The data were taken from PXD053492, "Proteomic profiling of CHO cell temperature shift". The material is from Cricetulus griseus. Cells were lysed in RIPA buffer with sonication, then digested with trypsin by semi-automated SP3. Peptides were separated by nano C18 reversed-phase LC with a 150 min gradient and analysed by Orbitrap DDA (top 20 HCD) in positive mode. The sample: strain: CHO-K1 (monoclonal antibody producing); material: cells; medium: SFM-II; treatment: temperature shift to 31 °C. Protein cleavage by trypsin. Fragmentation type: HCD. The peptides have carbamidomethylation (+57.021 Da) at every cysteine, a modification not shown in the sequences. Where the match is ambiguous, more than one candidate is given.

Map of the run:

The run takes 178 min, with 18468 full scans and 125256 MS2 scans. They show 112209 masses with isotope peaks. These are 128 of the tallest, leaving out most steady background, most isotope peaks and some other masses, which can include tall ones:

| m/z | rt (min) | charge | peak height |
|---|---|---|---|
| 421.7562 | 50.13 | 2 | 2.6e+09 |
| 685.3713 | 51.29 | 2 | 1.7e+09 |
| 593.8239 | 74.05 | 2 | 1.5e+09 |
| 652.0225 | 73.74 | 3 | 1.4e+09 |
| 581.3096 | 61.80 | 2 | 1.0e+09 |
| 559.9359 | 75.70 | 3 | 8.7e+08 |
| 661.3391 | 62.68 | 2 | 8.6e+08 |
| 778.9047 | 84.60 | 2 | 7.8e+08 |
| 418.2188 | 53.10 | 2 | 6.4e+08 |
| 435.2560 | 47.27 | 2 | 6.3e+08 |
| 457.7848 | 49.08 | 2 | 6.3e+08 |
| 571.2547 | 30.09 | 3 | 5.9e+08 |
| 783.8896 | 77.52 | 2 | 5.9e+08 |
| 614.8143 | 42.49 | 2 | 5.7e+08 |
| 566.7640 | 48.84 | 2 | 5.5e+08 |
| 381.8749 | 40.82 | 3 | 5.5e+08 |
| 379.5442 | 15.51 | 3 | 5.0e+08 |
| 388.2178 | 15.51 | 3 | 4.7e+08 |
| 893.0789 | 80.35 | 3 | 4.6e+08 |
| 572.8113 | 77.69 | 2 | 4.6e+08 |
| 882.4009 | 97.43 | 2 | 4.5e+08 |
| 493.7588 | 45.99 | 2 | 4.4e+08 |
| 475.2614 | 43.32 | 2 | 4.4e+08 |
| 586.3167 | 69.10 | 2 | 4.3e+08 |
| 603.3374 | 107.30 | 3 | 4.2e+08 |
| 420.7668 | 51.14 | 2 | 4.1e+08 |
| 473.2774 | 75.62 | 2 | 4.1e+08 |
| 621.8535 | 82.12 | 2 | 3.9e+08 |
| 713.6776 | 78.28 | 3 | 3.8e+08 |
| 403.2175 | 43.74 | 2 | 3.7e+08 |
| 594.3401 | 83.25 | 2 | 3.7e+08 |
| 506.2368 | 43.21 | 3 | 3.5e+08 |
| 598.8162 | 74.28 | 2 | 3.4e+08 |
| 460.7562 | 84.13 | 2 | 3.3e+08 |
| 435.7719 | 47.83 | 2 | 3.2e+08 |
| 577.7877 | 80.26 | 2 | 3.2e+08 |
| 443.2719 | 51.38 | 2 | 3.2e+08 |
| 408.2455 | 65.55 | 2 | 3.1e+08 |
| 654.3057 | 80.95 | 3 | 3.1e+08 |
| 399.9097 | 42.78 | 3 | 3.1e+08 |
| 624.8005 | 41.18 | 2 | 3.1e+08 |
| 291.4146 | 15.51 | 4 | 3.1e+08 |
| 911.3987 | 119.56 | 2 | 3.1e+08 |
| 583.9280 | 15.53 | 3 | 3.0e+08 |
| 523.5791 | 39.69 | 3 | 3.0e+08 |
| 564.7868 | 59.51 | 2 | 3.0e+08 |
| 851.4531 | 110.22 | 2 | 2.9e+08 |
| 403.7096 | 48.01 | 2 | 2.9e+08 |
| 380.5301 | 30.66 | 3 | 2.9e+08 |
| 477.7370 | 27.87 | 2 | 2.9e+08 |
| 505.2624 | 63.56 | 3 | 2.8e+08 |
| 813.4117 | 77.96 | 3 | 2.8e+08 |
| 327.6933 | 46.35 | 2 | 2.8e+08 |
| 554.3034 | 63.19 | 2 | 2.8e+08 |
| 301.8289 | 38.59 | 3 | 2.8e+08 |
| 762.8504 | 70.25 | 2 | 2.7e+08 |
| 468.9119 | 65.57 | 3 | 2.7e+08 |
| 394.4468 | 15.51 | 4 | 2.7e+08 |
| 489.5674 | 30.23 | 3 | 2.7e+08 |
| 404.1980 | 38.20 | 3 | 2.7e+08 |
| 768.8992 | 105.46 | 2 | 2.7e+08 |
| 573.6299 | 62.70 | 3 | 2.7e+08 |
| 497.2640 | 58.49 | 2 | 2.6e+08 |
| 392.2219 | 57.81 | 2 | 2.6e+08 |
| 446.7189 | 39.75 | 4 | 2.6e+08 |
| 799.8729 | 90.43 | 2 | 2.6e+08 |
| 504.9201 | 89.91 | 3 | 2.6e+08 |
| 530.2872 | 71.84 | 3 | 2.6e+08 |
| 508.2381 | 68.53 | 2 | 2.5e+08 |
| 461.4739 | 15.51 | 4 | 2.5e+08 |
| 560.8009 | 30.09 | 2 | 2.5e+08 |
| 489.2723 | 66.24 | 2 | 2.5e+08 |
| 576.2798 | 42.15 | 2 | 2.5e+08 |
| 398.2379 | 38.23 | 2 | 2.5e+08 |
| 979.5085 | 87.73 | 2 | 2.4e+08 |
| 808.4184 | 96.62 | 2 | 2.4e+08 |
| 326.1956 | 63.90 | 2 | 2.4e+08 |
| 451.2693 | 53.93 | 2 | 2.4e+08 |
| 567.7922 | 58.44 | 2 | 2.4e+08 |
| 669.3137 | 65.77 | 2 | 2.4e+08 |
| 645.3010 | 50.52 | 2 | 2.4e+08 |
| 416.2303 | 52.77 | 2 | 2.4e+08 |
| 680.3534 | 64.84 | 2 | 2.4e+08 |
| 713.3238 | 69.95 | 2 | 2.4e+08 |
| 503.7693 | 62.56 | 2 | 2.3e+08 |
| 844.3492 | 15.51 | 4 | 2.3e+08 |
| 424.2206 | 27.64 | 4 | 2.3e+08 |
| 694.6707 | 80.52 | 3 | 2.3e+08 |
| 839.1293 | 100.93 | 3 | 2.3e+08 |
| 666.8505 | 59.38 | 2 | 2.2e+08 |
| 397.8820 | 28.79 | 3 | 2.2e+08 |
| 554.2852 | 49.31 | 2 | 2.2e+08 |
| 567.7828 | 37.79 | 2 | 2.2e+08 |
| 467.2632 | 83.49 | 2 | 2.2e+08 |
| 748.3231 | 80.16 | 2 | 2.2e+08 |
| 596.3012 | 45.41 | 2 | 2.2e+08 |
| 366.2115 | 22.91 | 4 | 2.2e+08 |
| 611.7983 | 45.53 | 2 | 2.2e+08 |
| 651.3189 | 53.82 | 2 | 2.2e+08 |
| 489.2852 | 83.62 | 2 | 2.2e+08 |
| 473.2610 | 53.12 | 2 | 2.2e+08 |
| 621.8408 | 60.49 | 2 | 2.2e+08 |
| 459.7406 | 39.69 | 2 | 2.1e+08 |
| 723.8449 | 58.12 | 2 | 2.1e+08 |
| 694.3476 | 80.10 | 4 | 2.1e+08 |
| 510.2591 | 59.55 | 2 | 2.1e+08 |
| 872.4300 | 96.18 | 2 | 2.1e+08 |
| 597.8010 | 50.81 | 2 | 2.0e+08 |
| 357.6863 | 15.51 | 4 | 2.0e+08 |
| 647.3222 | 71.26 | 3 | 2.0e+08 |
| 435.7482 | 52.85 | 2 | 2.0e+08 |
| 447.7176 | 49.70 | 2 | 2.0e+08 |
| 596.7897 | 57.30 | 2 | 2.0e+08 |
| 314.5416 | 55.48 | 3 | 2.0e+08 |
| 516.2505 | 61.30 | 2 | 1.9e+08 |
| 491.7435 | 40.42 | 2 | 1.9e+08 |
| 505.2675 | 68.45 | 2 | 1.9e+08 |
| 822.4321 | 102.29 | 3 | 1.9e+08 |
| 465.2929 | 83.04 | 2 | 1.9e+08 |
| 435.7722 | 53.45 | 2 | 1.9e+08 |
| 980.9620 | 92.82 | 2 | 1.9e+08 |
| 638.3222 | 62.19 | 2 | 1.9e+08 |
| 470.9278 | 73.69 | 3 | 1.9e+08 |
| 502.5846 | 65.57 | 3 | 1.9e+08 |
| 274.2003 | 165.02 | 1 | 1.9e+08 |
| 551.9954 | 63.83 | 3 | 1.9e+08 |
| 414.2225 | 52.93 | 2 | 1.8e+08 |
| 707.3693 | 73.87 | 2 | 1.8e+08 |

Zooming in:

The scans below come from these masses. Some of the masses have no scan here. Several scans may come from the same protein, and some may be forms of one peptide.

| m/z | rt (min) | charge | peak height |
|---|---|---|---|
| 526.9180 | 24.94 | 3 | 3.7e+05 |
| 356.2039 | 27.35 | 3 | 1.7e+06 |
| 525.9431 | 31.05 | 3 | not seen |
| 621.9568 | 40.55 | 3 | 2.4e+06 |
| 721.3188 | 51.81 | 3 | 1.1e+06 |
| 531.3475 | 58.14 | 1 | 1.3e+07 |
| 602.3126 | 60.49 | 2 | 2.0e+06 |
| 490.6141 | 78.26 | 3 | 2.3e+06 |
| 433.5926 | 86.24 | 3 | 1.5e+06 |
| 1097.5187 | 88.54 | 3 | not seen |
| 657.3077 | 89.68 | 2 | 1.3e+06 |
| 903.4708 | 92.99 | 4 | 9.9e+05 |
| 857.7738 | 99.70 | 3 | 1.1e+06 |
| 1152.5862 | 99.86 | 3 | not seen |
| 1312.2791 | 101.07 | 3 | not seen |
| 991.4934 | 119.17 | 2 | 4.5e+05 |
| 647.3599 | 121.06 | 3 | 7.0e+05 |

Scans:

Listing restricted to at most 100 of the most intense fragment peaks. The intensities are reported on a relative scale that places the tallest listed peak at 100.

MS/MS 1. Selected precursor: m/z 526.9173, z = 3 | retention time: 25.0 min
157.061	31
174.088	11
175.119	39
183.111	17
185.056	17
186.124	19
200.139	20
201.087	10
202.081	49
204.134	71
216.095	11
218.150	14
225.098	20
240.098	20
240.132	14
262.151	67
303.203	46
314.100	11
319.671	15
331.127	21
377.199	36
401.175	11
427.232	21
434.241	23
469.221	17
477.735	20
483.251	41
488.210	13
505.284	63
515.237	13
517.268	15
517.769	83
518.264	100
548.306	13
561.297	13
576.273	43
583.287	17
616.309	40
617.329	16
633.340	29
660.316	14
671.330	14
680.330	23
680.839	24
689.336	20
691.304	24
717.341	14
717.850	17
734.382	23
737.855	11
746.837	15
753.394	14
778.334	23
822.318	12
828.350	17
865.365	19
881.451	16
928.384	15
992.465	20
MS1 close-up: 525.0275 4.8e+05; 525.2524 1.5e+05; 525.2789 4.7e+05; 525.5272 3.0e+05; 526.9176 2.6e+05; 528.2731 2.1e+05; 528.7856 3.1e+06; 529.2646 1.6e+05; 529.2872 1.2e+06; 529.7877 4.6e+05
Annotated peaks: {"204.134": "y(2)", "505.284": "y(5)", "202.081": "b(2)", "303.203": "y(3)", "616.309": "y(6)-NH3", "633.340": "y(6)", "680.330": "y(12)-H2O++", "734.382": "y(7)", "434.241": "y(4)", "331.127": "b(3)", "992.465": "y(9)", "689.336": "y(12)++", "186.124": "y(2)-H2O", "185.056": "b(2)-NH3", "828.350": "b(7)-NH3", "928.384": "b(8)-H2O", "314.100": "b(3)-NH3", "737.855": "y(13)-NH3++", "174.088": "a(2)"}
Candidates:
  SNEQKEETQAMVGK [99%]
Protein: Golgin subfamily B member 1 isoform X11 (Golgb1, A0A9J7JGC2)
Probable second peptide in the scan: SGISHTMSSDAQDSR, charge 3, m/z 526.90; its peaks: y(1) 175.119, y(2) 262.151, y(5) 576.273, b(6) 583.287, y(6) 691.304, y(7) 778.334, y(8) 865.365

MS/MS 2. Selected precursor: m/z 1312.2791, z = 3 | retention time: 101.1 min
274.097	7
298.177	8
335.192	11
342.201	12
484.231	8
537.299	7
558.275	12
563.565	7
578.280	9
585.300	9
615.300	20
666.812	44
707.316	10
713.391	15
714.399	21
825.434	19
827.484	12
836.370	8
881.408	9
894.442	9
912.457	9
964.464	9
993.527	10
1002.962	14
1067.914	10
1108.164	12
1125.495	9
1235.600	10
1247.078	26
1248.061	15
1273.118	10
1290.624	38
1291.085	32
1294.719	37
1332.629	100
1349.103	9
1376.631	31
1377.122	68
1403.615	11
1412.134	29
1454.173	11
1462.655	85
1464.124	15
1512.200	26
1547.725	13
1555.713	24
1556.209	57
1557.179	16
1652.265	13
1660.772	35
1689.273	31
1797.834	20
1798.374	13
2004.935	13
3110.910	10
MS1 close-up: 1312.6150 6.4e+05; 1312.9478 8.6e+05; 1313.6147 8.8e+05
Annotated peaks: {"1332.629": "y(12)", "1462.655": "y(27)++", "1377.122": "y(25)++ isotope", "1556.209": "y(29)++ isotope", "666.812": "y(12)++", "1660.772": "y(31)++", "1689.273": "y(32)++", "1376.631": "y(25)++", "1412.134": "y(26)++", "1247.078": "y(22)++", "1512.200": "y(28)++", "1555.713": "y(29)++", "615.300": "b(6)", "825.434": "b(8)", "1002.962": "y(18)++", "1652.265": "y(31)-NH3++", "2004.935": "y(18)", "558.275": "b(5)", "342.201": "b(3)", "335.192": "y(3)", "1454.173": "y(27)-NH3++", "1403.615": "y(26)-NH3++", "993.527": "b(10)-H2O", "707.316": "y(6)", "912.457": "b(9)", "578.280": "y(5)", "964.464": "y(8)", "894.442": "b(9)-H2O", "881.408": "y(16)++", "836.370": "y(7)", "298.177": "int(PLS)"}
Candidates:
  VLESEGPLSVTAGDSPFMLNEESNVPAAEKEEQDSTK [90%]
Protein: a variant or close relative of Golgin subfamily B member 1 isoform X11 (Golgb1, A0A9J7JGC2)

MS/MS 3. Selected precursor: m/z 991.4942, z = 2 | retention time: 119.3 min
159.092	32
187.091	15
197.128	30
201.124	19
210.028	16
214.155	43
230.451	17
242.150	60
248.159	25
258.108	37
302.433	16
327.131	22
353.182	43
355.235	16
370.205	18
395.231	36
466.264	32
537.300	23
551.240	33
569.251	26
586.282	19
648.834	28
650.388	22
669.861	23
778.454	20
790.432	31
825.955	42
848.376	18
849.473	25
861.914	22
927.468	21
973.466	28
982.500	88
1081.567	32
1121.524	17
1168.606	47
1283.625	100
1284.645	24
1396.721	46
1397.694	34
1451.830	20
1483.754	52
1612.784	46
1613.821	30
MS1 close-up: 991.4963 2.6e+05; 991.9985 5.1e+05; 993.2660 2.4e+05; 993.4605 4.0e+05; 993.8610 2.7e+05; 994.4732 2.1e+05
Annotated peaks: {"1283.625": "y(12)", "982.500": "p-H2O++", "242.150": "b(2)", "1483.754": "y(14)", "1168.606": "y(11)", "1396.721": "y(13)", "1612.784": "y(15)", "214.155": "a(2)", "353.182": "b(3)-NH3", "258.108": "int(QE)", "395.231": "y(3)", "1081.567": "y(10)", "466.264": "y(4)", "569.251": "b(5)-NH3", "248.159": "y(2)", "849.473": "y(8)", "537.300": "y(5)", "650.388": "y(6)", "861.914": "y(16)-H2O++", "927.468": "y(17)++", "778.454": "y(7)", "586.282": "b(5)", "201.124": "int(SL)", "370.205": "b(3)"}
Candidates:
  QLQESLDSTMAQLAAFTK [99%]
Protein: Golgin subfamily B member 1 isoform X11 (Golgb1, A0A9J7JGC2)

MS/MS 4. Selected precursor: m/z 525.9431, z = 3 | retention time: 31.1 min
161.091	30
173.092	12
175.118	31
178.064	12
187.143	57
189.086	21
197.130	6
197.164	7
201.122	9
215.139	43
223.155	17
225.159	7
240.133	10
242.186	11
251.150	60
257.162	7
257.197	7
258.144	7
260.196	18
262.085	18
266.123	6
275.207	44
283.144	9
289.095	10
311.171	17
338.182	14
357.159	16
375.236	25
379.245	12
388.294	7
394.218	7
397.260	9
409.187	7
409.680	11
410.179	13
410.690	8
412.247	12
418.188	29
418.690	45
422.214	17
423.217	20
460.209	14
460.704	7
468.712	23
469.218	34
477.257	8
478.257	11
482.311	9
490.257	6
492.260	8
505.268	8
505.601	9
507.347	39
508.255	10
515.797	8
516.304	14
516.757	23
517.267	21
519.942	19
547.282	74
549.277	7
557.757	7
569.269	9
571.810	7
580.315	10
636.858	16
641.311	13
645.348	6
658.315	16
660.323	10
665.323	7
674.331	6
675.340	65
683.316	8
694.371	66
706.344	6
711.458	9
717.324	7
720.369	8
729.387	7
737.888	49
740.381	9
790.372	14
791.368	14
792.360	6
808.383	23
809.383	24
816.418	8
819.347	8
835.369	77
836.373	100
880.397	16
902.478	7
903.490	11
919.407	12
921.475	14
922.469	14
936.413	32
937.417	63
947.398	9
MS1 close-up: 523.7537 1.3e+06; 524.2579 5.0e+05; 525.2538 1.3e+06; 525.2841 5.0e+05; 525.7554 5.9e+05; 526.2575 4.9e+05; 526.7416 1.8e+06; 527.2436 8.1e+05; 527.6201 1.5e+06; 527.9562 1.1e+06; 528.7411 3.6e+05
Annotated peaks: {"694.371": "y(11)++", "737.888": "y(12)++", "161.091": "a(2)", "189.086": "b(2)", "519.942": "p-H2O+++", "636.858": "y(10)++", "516.304": "y(4)", "580.315": "y(9)++", "515.797": "y(8)++", "492.260": "y(12)+++", "571.810": "y(9)-NH3++", "902.478": "y(7)", "258.144": "y(2)-NH3", "645.348": "y(5)", "706.344": "b(12)-H2O++", "674.331": "b(6)"}
Candidates:
  TSDLEKEKEQLQK [90%]
Protein: Golgin subfamily B member 1 isoform X11 (Golgb1, A0A9J7JGC2)

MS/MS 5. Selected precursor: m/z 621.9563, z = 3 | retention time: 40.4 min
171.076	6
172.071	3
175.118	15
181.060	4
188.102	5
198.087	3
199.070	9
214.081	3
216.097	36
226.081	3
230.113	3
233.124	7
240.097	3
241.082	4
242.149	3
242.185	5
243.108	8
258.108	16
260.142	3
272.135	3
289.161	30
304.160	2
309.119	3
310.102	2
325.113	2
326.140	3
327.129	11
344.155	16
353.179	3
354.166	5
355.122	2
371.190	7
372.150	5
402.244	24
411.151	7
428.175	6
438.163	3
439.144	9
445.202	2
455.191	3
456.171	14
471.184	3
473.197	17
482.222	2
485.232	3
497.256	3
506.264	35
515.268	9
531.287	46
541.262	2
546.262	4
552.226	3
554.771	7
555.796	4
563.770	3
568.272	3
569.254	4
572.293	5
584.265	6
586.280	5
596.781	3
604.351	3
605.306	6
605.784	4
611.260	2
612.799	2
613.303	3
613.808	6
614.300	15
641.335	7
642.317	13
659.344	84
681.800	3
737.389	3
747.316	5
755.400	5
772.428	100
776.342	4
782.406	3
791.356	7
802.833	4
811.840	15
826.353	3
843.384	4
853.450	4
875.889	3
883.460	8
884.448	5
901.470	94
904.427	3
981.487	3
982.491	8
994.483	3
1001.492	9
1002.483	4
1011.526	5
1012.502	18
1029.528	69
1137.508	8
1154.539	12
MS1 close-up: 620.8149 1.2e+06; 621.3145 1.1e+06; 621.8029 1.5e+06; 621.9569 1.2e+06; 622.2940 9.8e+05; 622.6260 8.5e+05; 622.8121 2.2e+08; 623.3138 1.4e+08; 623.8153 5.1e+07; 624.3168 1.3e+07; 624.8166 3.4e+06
Annotated peaks: {"811.840": "y(13)++", "175.118": "y(1)", "584.265": "y(14)+++", "747.316": "y(12)++", "242.185": "b(2)", "776.342": "y(6)", "802.833": "y(13)-H2O++", "681.800": "y(11)++", "875.889": "y(14)++", "904.427": "y(7)", "304.160": "y(2)"}
Candidates:
  LKEMAEEEKDDLEER [90%]
Protein: Golgin subfamily B member 1 isoform X11 (Golgb1, A0A9J7JGC2)

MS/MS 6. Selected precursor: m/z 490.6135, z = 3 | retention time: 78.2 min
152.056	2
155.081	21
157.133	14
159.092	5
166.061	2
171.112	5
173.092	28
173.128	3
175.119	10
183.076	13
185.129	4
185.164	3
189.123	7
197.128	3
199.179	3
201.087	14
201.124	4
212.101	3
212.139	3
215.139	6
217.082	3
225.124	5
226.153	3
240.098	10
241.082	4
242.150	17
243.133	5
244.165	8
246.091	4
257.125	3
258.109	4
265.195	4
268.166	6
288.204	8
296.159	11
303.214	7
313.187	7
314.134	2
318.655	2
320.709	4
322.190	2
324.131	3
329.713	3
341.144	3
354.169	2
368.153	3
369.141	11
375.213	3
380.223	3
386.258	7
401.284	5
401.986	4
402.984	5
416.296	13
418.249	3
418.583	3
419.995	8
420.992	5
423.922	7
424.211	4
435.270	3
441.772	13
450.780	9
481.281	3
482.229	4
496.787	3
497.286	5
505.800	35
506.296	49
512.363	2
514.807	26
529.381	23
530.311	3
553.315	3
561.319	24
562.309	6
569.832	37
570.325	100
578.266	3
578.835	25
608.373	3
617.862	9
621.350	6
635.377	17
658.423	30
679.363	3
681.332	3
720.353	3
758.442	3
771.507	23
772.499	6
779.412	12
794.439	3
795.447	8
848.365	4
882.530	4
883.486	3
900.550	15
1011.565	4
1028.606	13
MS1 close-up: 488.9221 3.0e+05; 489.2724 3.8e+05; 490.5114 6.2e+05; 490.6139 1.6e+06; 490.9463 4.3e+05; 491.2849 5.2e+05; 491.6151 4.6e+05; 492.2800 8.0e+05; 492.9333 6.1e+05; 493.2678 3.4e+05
Annotated peaks: {"570.325": "y(9)-NH3++", "506.296": "y(8)-NH3++", "569.832": "y(9)-H2O++", "505.800": "y(8)-H2O++", "658.423": "y(5)", "173.092": "a(2)", "514.807": "y(8)++", "578.835": "y(9)++", "529.381": "y(4)", "771.507": "y(6)", "635.377": "y(10)++", "242.150": "int(LQ)", "900.550": "y(7)", "201.087": "b(2)", "157.133": "int(AL-CO)", "441.772": "y(7)-H2O++", "1028.606": "y(8)", "183.076": "b(2)-H2O", "416.296": "y(3)", "296.159": "b(3)-H2O", "240.098": "int(QE-H2O)", "450.780": "y(7)++", "386.258": "y(6)++", "303.214": "y(2)", "423.922": "y(10)+++", "313.187": "int(ALQ)", "215.139": "int(EL-CO)", "243.133": "int(EL)", "225.124": "int(EL-H2O)", "265.195": "y(4)++", "185.129": "int(AL)", "258.109": "int(QE)", "882.530": "y(7)-H2O", "320.709": "y(5)-H2O++", "257.125": "int(QQ)", "329.713": "y(5)++"}
Candidates:
  EALQQELELLRK [99%]
Protein: Golgin subfamily B member 1 isoform X11 (Golgb1, A0A9J7JGC2)

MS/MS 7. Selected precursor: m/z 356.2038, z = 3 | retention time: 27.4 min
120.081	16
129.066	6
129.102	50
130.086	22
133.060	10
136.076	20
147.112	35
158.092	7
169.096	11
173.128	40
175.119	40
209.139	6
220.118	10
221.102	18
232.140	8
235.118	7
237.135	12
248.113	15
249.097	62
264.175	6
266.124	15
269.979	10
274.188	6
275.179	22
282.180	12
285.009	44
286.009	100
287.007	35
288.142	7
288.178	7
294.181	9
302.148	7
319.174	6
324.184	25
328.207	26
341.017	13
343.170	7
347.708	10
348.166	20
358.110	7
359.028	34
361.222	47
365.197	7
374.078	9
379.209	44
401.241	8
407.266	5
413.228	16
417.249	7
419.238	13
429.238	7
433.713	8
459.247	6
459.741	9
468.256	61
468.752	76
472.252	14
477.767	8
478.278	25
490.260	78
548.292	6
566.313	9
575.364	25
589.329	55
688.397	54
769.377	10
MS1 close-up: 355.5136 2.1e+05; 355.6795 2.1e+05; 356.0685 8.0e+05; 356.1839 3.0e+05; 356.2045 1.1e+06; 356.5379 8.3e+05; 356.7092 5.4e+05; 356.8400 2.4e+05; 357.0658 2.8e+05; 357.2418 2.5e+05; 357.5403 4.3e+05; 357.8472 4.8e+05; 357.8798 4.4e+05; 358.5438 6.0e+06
Annotated peaks: {"490.260": "y(4)", "468.752": "y(8)-NH3++", "468.256": "y(8)-H2O++", "589.329": "y(5)", "688.397": "y(6)", "361.222": "y(3)", "379.209": "b(3)", "175.119": "y(1)", "478.278": "b(4)", "413.228": "y(7)++", "472.252": "y(4)-H2O", "158.092": "y(1)-NH3", "274.188": "y(2)"}
Candidates:
  IQHVVESVR [99%]
Protein: Golgin subfamily B member 1 isoform X11 (Golgb1, A0A9J7JGC2)

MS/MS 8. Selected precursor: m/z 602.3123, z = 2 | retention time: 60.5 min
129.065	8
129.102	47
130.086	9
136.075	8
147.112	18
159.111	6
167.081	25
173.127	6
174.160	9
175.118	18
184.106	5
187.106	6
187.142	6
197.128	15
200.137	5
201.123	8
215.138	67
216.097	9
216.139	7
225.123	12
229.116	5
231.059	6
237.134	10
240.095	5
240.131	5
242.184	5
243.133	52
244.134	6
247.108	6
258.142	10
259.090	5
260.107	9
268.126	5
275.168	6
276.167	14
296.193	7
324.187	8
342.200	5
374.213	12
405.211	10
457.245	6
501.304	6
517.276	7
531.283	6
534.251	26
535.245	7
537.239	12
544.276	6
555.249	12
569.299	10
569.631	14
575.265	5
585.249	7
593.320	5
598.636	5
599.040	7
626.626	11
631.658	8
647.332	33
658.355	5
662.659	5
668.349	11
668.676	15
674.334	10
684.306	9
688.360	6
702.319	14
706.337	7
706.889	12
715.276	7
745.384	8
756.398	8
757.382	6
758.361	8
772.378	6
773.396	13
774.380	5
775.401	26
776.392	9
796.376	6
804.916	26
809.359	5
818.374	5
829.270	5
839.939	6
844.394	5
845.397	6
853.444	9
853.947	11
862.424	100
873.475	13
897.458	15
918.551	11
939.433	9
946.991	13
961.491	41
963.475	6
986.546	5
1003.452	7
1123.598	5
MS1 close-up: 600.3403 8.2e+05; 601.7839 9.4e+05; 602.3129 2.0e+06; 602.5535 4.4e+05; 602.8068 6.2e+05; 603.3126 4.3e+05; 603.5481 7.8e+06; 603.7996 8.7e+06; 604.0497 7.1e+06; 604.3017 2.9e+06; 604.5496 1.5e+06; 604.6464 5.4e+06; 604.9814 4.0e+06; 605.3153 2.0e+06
Annotated peaks: {"862.424": "y(7)", "215.138": "a(2)", "243.133": "b(2)", "961.491": "y(8)", "647.332": "y(5)", "775.401": "y(6)", "534.251": "y(4)", "175.118": "y(1)", "276.167": "y(2)", "225.123": "b(2)-H2O", "405.211": "y(3)", "758.361": "y(6)-NH3", "324.187": "b(3)-H2O", "757.382": "y(6)-H2O", "845.397": "y(7)-NH3", "342.200": "b(3)"}
Candidates:
  ELVSQLEETR [99%]
Protein: Golgin subfamily B member 1 isoform X11 (Golgb1, A0A9J7JGC2)

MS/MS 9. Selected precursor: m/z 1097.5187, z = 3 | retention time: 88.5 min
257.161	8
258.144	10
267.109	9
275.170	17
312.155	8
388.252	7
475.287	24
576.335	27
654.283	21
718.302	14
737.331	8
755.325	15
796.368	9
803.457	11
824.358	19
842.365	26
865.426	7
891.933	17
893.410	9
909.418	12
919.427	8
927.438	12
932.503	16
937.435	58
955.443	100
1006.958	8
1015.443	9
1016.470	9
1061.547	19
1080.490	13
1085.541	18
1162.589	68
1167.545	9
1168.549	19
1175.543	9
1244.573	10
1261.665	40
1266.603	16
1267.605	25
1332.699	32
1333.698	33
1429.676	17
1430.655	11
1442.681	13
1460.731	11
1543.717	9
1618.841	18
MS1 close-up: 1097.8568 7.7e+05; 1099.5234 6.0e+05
Annotated peaks: {"955.443": "b(9)", "1162.589": "y(10)", "937.435": "b(9)-H2O", "1261.665": "y(11)", "1333.698": "y(12) isotope", "1332.699": "y(12)", "576.335": "y(5)", "842.365": "b(8)", "1267.605": "b(12) isotope", "475.287": "y(4)", "654.283": "b(6)", "1061.547": "y(9)", "1168.549": "y(21)++", "824.358": "b(8)-H2O", "1618.841": "y(15)", "275.170": "y(2)", "1429.676": "b(13)", "1266.603": "b(12)", "932.503": "y(8)", "755.325": "b(7)", "718.302": "int(PDVYNE)", "1460.731": "y(13)", "803.457": "y(7)", "1244.573": "b(23)++", "258.144": "y(2)-NH3", "267.109": "b(2)", "1543.717": "b(14)", "1015.443": "b(19)++", "1167.545": "b(11)", "312.155": "int(PDV)", "257.161": "y(2)-H2O", "1006.958": "b(19)-NH3++", "737.331": "b(7)-H2O", "865.426": "y(16)-H2O++", "388.252": "y(3)"}
Candidates:
  HETASQTSLPDVYNEGTQAVTEENITSLQK [99%]
Protein: Golgin subfamily B member 1 isoform X11 (Golgb1, A0A9J7JGC2)

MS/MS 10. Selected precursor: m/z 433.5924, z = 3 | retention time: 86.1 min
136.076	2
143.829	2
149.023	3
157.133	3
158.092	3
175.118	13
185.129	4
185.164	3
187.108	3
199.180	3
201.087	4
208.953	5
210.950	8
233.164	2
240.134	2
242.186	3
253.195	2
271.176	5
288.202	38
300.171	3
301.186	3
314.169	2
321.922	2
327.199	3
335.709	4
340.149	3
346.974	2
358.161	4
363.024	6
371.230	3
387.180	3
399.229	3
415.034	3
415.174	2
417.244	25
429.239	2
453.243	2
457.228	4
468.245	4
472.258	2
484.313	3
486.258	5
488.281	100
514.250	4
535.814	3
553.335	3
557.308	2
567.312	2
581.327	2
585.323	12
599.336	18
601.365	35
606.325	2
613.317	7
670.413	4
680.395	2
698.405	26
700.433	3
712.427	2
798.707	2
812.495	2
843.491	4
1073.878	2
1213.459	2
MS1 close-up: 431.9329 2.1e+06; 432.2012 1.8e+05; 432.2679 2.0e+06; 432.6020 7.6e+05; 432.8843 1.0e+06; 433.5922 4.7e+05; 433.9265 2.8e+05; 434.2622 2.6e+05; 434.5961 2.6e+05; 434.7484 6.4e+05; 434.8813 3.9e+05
Annotated peaks: {"488.281": "y(4)", "288.202": "y(2)", "601.365": "y(5)", "698.405": "b(6)", "417.244": "y(3)", "599.336": "b(5)", "175.118": "y(1)", "271.176": "y(2)-NH3", "457.228": "int(ELDV)", "201.087": "int(AE)", "670.413": "a(6)", "185.129": "int(LA)", "358.161": "int(ELD)", "371.230": "b(3)", "301.186": "y(5)++", "242.186": "b(2)", "700.433": "y(6)", "484.313": "b(4)", "157.133": "int(LA-CO)", "158.092": "y(1)-NH3", "300.171": "b(5)++", "340.149": "int(ELD-H2O)", "680.395": "b(6)-H2O", "314.169": "int(LAE)", "581.327": "b(5)-H2O"}
Candidates:
  IKELDVLAELR [99%]
Protein: Golgin subfamily B member 1 isoform X11 (Golgb1, A0A9J7JGC2)

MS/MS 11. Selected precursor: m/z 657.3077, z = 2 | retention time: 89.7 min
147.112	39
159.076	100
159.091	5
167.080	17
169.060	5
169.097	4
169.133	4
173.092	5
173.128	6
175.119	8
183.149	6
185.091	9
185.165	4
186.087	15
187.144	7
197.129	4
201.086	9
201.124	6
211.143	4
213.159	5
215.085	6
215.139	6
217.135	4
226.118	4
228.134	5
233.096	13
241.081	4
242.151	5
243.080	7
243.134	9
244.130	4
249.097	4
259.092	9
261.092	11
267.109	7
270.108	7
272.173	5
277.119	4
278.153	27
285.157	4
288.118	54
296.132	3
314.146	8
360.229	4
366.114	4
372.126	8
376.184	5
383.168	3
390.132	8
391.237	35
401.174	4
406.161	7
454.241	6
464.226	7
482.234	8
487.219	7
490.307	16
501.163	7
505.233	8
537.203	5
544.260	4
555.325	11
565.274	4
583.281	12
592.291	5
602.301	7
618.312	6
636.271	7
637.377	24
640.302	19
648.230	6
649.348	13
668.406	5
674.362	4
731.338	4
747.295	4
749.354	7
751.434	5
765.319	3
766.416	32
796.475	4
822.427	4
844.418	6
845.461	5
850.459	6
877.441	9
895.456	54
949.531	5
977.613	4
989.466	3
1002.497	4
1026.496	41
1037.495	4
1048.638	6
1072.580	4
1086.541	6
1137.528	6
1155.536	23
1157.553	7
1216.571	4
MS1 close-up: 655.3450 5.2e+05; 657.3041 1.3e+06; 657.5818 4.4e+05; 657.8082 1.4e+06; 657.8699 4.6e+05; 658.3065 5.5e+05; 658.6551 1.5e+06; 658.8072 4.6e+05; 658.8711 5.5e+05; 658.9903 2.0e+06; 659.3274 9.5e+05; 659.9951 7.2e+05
Annotated peaks: {"159.076": "b(2)", "895.456": "y(7)", "288.118": "b(3)", "1026.496": "y(8)", "147.112": "y(1)", "391.237": "y(3)", "766.416": "y(6)", "278.153": "y(2)", "637.377": "y(5)", "1155.536": "y(9)", "490.307": "y(4)", "233.096": "int(EM-CO)", "261.092": "int(EM)", "259.092": "int(EE)", "201.086": "int(AE)", "877.441": "y(7)-H2O", "505.233": "y(8)-NH3++", "390.132": "int(EME)", "270.108": "b(3)-H2O", "406.161": "int(EEF)", "243.080": "int(EM-H2O)", "1137.528": "y(9)-H2O", "537.203": "int(MEEF)", "213.159": "int(VL)", "173.092": "int(AE-CO)", "376.184": "int(EFV)", "360.229": "int(FVL)", "185.165": "int(VL-CO)", "277.119": "int(EF)", "241.081": "int(EE-H2O)"}
Candidates:
  SAEMEEFVLMK [99%]
Protein: Golgin subfamily B member 1 isoform X11 (Golgb1, A0A9J7JGC2)

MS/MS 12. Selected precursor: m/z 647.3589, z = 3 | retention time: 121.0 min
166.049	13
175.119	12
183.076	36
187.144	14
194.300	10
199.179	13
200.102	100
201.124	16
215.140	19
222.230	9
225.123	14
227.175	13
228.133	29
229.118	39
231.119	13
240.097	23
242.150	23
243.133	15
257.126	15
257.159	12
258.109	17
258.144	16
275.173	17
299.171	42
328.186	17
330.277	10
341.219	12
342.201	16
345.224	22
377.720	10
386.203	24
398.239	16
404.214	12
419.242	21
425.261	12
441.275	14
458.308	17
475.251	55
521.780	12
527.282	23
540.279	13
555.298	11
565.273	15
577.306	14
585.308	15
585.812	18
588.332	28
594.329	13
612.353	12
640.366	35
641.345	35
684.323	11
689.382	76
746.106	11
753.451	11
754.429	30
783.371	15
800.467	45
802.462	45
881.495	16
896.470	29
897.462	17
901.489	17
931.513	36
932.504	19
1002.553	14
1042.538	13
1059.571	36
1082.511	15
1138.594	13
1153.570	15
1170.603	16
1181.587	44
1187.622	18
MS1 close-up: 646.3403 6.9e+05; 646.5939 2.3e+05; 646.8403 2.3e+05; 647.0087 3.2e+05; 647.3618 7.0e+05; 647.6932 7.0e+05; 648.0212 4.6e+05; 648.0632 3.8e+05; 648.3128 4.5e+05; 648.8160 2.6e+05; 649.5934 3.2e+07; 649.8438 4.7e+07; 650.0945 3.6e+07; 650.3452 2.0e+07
Annotated peaks: {"200.102": "b(2)", "689.382": "y(6)", "475.251": "y(4)", "802.462": "y(7)", "299.171": "b(3)", "229.118": "int(VE)", "183.076": "b(2)-NH3", "1059.571": "y(9)", "931.513": "y(8)", "640.366": "b(6)", "588.332": "y(5)", "386.203": "y(3)-H2O", "240.097": "int(QE-H2O)", "527.282": "b(5)", "242.150": "int(LQ)", "215.140": "int(LT)", "585.812": "y(10)-NH3++", "1187.622": "y(10)", "328.186": "int(VVE)", "258.109": "int(QE)", "275.173": "y(2)", "1170.603": "y(10)-NH3", "881.495": "b(8)", "258.144": "y(2)-NH3", "201.124": "int(VE-CO)", "398.239": "b(4)", "342.201": "int(VEL)", "243.133": "int(EL)", "585.308": "y(10)-H2O++", "257.126": "int(QQ)", "225.123": "int(EL-H2O)", "187.144": "int(LT-CO)", "1138.594": "b(10)", "1042.538": "y(9)-NH3", "199.179": "int(LL-CO)", "227.175": "int(LL)", "404.214": "y(3)", "257.159": "y(2)-H2O", "521.780": "y(9)-NH3++", "753.451": "b(7)"}
Candidates:
  AQVVELLQQELTLAEQK [99%]
Protein: Golgin subfamily B member 1 isoform X11 (Golgb1, A0A9J7JGC2)
Probable second peptide in the scan: LNIISNLDCVNEVIGIR, charge 3, m/z 648.02; its peaks: y(1) 175.119, b(2) 228.133, b(3) 341.219, y(3) 345.224, y(4) 458.308, y(7) 800.467

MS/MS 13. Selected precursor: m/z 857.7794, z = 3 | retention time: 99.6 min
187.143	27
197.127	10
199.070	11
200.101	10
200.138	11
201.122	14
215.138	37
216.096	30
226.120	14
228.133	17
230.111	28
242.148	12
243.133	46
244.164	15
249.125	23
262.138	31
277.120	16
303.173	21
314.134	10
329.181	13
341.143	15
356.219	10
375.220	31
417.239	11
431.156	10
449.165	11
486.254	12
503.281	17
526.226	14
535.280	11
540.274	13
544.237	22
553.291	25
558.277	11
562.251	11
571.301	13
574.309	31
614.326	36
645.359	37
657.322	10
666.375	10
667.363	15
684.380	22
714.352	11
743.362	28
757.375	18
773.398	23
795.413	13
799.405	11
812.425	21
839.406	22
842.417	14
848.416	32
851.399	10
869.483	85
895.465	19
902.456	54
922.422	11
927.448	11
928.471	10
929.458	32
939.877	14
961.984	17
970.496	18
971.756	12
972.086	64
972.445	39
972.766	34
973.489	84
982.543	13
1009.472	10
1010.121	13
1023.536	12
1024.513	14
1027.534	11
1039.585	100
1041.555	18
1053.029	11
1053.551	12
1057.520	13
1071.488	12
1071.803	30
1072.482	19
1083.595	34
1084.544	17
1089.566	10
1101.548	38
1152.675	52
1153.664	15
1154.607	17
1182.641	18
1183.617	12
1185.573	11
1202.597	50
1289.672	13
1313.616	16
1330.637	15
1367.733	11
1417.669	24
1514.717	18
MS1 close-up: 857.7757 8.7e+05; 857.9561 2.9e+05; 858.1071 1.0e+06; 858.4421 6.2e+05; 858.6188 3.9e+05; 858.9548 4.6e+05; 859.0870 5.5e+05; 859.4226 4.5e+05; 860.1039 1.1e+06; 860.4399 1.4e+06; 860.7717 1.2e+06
Annotated peaks: {"973.489": "y(9)", "902.456": "y(8)", "1202.597": "y(11)", "243.133": "b(2)", "1101.548": "y(10)", "645.359": "y(6)", "215.138": "a(2)", "262.138": "y(2)", "574.309": "y(5)", "375.220": "y(3)", "553.291": "b(5)-H2O", "1417.669": "y(13)", "773.398": "y(7)", "684.380": "b(6)", "1041.555": "b(9)", "757.375": "y(14)-NH3++", "503.281": "y(4)", "1084.544": "y(10)-NH3", "1313.616": "y(12)-NH3", "667.363": "b(6)-NH3", "1330.637": "y(12)", "1024.513": "b(9)-NH3", "795.413": "b(7)-NH3", "329.181": "int(INT)", "571.301": "b(5)", "486.254": "y(4)-NH3", "1023.536": "b(9)-H2O", "1185.573": "y(11)-NH3", "657.322": "y(12)-NH3++", "356.219": "b(3)", "666.375": "b(6)-H2O"}
Candidates:
  ELINTLQTQLSQTQAEQAAQLDK [99%]
Protein: Golgin subfamily B member 1 isoform X11 (Golgb1, A0A9J7JGC2)

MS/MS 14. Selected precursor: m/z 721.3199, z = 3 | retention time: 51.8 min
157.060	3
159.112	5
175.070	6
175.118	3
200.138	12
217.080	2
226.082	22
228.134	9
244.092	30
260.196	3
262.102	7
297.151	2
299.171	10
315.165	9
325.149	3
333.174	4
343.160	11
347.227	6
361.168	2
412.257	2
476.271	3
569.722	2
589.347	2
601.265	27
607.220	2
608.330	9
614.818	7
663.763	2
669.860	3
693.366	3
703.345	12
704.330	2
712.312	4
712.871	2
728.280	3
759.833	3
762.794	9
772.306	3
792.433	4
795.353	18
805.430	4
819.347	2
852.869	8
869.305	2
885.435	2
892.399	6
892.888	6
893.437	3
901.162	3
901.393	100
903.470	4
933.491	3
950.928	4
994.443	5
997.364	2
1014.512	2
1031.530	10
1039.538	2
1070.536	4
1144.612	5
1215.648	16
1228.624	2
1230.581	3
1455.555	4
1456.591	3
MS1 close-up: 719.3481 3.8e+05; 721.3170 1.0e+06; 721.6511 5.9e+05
Annotated peaks: {"901.393": "y(15)++", "244.092": "b(3)-H2O", "795.353": "y(13)++", "343.160": "b(4)-H2O", "852.869": "y(14)++", "262.102": "b(3)", "347.227": "y(3)", "892.888": "y(15)-NH3++", "892.399": "y(15)-H2O++", "175.070": "b(2)", "994.443": "y(17)++", "950.928": "y(16)++", "1070.536": "y(9)", "805.430": "y(7)", "333.174": "a(4)", "476.271": "y(4)", "157.060": "b(2)-H2O", "933.491": "y(8)", "759.833": "y(12)++", "260.196": "y(2)", "1230.581": "y(10)", "361.168": "b(4)", "589.347": "y(5)", "217.080": "int(SE)"}
Candidates:
  SSSVPDACQCHQSELESLK [99%]
Protein: Golgin subfamily B member 1 isoform X11 (Golgb1, A0A9J7JGC2)

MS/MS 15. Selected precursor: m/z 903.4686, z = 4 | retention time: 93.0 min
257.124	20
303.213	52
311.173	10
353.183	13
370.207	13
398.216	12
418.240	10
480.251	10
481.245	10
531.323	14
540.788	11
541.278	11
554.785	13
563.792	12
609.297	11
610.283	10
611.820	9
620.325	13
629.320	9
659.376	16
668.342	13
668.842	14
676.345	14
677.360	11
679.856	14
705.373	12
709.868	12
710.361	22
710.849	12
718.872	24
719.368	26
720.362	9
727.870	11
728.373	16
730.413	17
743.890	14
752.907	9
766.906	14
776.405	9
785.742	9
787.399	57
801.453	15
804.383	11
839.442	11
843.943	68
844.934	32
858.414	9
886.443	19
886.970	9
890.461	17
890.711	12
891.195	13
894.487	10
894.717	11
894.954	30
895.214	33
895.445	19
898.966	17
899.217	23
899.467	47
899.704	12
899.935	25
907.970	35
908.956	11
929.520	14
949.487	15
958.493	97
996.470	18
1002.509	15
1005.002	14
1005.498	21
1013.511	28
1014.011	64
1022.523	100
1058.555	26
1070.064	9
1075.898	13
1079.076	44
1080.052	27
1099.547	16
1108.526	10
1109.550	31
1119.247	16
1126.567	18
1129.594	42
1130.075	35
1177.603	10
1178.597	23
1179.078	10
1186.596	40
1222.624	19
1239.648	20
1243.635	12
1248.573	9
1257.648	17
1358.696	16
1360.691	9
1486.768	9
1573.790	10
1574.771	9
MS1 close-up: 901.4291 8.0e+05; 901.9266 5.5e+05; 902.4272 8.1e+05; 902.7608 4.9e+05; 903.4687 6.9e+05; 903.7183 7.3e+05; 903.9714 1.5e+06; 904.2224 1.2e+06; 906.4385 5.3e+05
Annotated peaks: {"1022.523": "y(18)++", "958.493": "y(17)++", "843.943": "y(15)++", "1014.011": "y(18)-NH3++", "787.399": "y(14)++", "303.213": "y(2)", "899.467": "y(16)-NH3++", "1079.076": "y(19)++", "1129.594": "y(10)", "1186.596": "y(21)++", "907.970": "y(16)++", "1109.550": "b(9)-NH3", "1013.511": "y(18)-H2O++", "719.368": "b(12)-NH3++", "1058.555": "y(9)", "718.872": "b(12)-H2O++", "899.217": "p-NH3++++", "257.124": "b(2)", "1239.648": "b(10)", "1222.624": "b(10)-NH3", "1126.567": "b(9)", "996.470": "b(8)-NH3", "890.461": "b(15)-NH3++", "898.966": "b(15)++", "1257.648": "y(11)", "730.413": "y(6)", "728.373": "b(12)++ isotope", "659.376": "y(5)", "1358.696": "y(12)", "949.487": "y(17)-H2O++", "801.453": "y(7)", "929.520": "y(8)", "668.842": "b(11)-NH3++", "743.890": "y(13)++", "531.323": "y(4)", "679.856": "y(12)++", "353.183": "b(3)-NH3", "668.342": "b(11)-H2O++", "554.785": "b(9)-H2O++", "370.207": "b(3)", "620.325": "b(10)++", "563.792": "b(9)++", "677.360": "b(11)++", "839.442": "b(14)-H2O++", "609.297": "b(5)-H2O", "727.870": "b(12)++", "418.240": "y(3)", "1573.790": "y(14)", "480.251": "b(4)-H2O", "610.283": "b(5)-NH3", "1177.603": "b(20)++", "481.245": "b(4)-NH3", "629.320": "y(11)++", "611.820": "b(10)-NH3++", "1486.768": "y(13)", "1070.064": "y(19)-H2O++"}
Candidates:
  QQLQEKEELINTLQTQLSQTQAEQAAQLDKR [99%]
Protein: Golgin subfamily B member 1 isoform X11 (Golgb1, A0A9J7JGC2)

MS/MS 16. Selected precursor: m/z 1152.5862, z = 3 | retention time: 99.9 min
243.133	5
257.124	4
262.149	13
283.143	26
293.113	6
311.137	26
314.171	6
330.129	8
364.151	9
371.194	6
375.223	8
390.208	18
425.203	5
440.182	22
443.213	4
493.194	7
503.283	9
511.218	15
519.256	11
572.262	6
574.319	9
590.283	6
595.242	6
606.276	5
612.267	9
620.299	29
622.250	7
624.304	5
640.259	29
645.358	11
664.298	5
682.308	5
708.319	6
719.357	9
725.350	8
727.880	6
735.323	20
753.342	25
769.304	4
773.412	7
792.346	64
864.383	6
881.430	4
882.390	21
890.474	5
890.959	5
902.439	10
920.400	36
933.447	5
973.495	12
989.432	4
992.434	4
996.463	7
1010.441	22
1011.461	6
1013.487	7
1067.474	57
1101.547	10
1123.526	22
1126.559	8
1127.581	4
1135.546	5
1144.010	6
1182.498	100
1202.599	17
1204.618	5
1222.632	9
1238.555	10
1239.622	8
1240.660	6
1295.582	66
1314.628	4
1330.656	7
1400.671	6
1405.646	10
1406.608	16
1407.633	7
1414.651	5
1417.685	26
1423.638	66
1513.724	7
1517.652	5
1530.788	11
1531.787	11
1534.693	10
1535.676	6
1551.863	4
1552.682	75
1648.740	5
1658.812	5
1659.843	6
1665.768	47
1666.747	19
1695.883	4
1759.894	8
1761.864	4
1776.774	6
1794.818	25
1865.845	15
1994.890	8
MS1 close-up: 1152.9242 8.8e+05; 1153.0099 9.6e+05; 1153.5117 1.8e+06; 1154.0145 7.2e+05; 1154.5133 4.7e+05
Annotated peaks: {"1417.685": "y(13)", "1202.599": "y(11)", "973.495": "y(9)", "1531.787": "b(27)-H2O++", "645.358": "y(6)", "1530.788": "y(14)", "1101.547": "y(10)", "574.319": "y(5)", "719.357": "b(12)-NH3++", "503.283": "y(4)", "1222.632": "b(10)-NH3", "375.223": "y(3)", "1126.559": "b(9)", "1759.894": "y(16)", "1513.724": "y(14)-NH3", "1013.487": "b(8)", "773.412": "y(7)", "1330.656": "y(12)", "996.463": "b(8)-NH3", "1400.671": "y(13)-NH3", "314.171": "y(6)-H2O++", "727.880": "b(12)++", "890.474": "b(15)-NH3++", "1658.812": "y(15)", "443.213": "y(8)-NH3++", "257.124": "b(2)", "1695.883": "b(14)"}
Candidates:
  QQLQEKEELINTLQTQLSQTQAEQAAQLDK picked at isotope +1 [30%]
  QQLQEKEELINTLQ(deam)TQLSQTQAEQAAQLDK [25%]
  QQLQEKEELINTLQTQ(deam)LSQTQAEQAAQLDK [15%]
  QQLQEKEELIN(deam)TLQTQLSQTQAEQAAQLDK [10%]
Protein: Golgin subfamily B member 1 isoform X11 (Golgb1, A0A9J7JGC2)

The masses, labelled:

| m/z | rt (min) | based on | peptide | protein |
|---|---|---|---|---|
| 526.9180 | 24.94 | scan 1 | SNEQKEETQAMVGK | Golgb1 |
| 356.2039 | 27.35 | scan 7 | IQHVVESVR | Golgb1 |
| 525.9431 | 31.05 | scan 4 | TSDLEKEKEQLQK | Golgb1 |
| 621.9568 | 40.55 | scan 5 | LKEMAEEEKDDLEER | Golgb1 |
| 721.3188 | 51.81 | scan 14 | SSSVPDACQCHQSELESLK | Golgb1 |
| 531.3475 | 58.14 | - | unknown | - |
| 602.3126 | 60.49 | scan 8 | ELVSQLEETR | Golgb1 |
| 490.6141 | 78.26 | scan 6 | EALQQELELLRK | Golgb1 |
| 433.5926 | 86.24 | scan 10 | IKELDVLAELR | Golgb1 |
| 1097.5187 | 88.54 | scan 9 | HETASQTSLPDVYNEGTQAVTEENITSLQK | Golgb1 |
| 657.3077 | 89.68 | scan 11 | SAEMEEFVLMK | Golgb1 |
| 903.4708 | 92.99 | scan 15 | QQLQEKEELINTLQTQLSQTQAEQAAQLDKR | Golgb1 |
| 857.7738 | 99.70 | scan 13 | ELINTLQTQLSQTQAEQAAQLDK | Golgb1 |
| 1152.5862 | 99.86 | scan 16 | QQLQEKEELINTLQTQLSQTQAEQAAQLDK picked at isotope +1 (modification uncertain) | Golgb1 |
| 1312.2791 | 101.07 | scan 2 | VLESEGPLSVTAGDSPFMLNEESNVPAAEKEEQDSTK | a variant or close relative of Golgb1 |
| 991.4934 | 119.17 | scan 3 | QLQESLDSTMAQLAAFTK | Golgb1 |
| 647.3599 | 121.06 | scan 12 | AQVVELLQQELTLAEQK | Golgb1 |

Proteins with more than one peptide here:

- Scans 1, 2, 3, 4, 5, 6, 7, 8, 9, 10, 11, 12, 13, 14, 15 and 16: 16 peptides of Golgin subfamily B member 1 isoform X11 (Golgb1, A0A9J7JGC2) or of its close relatives.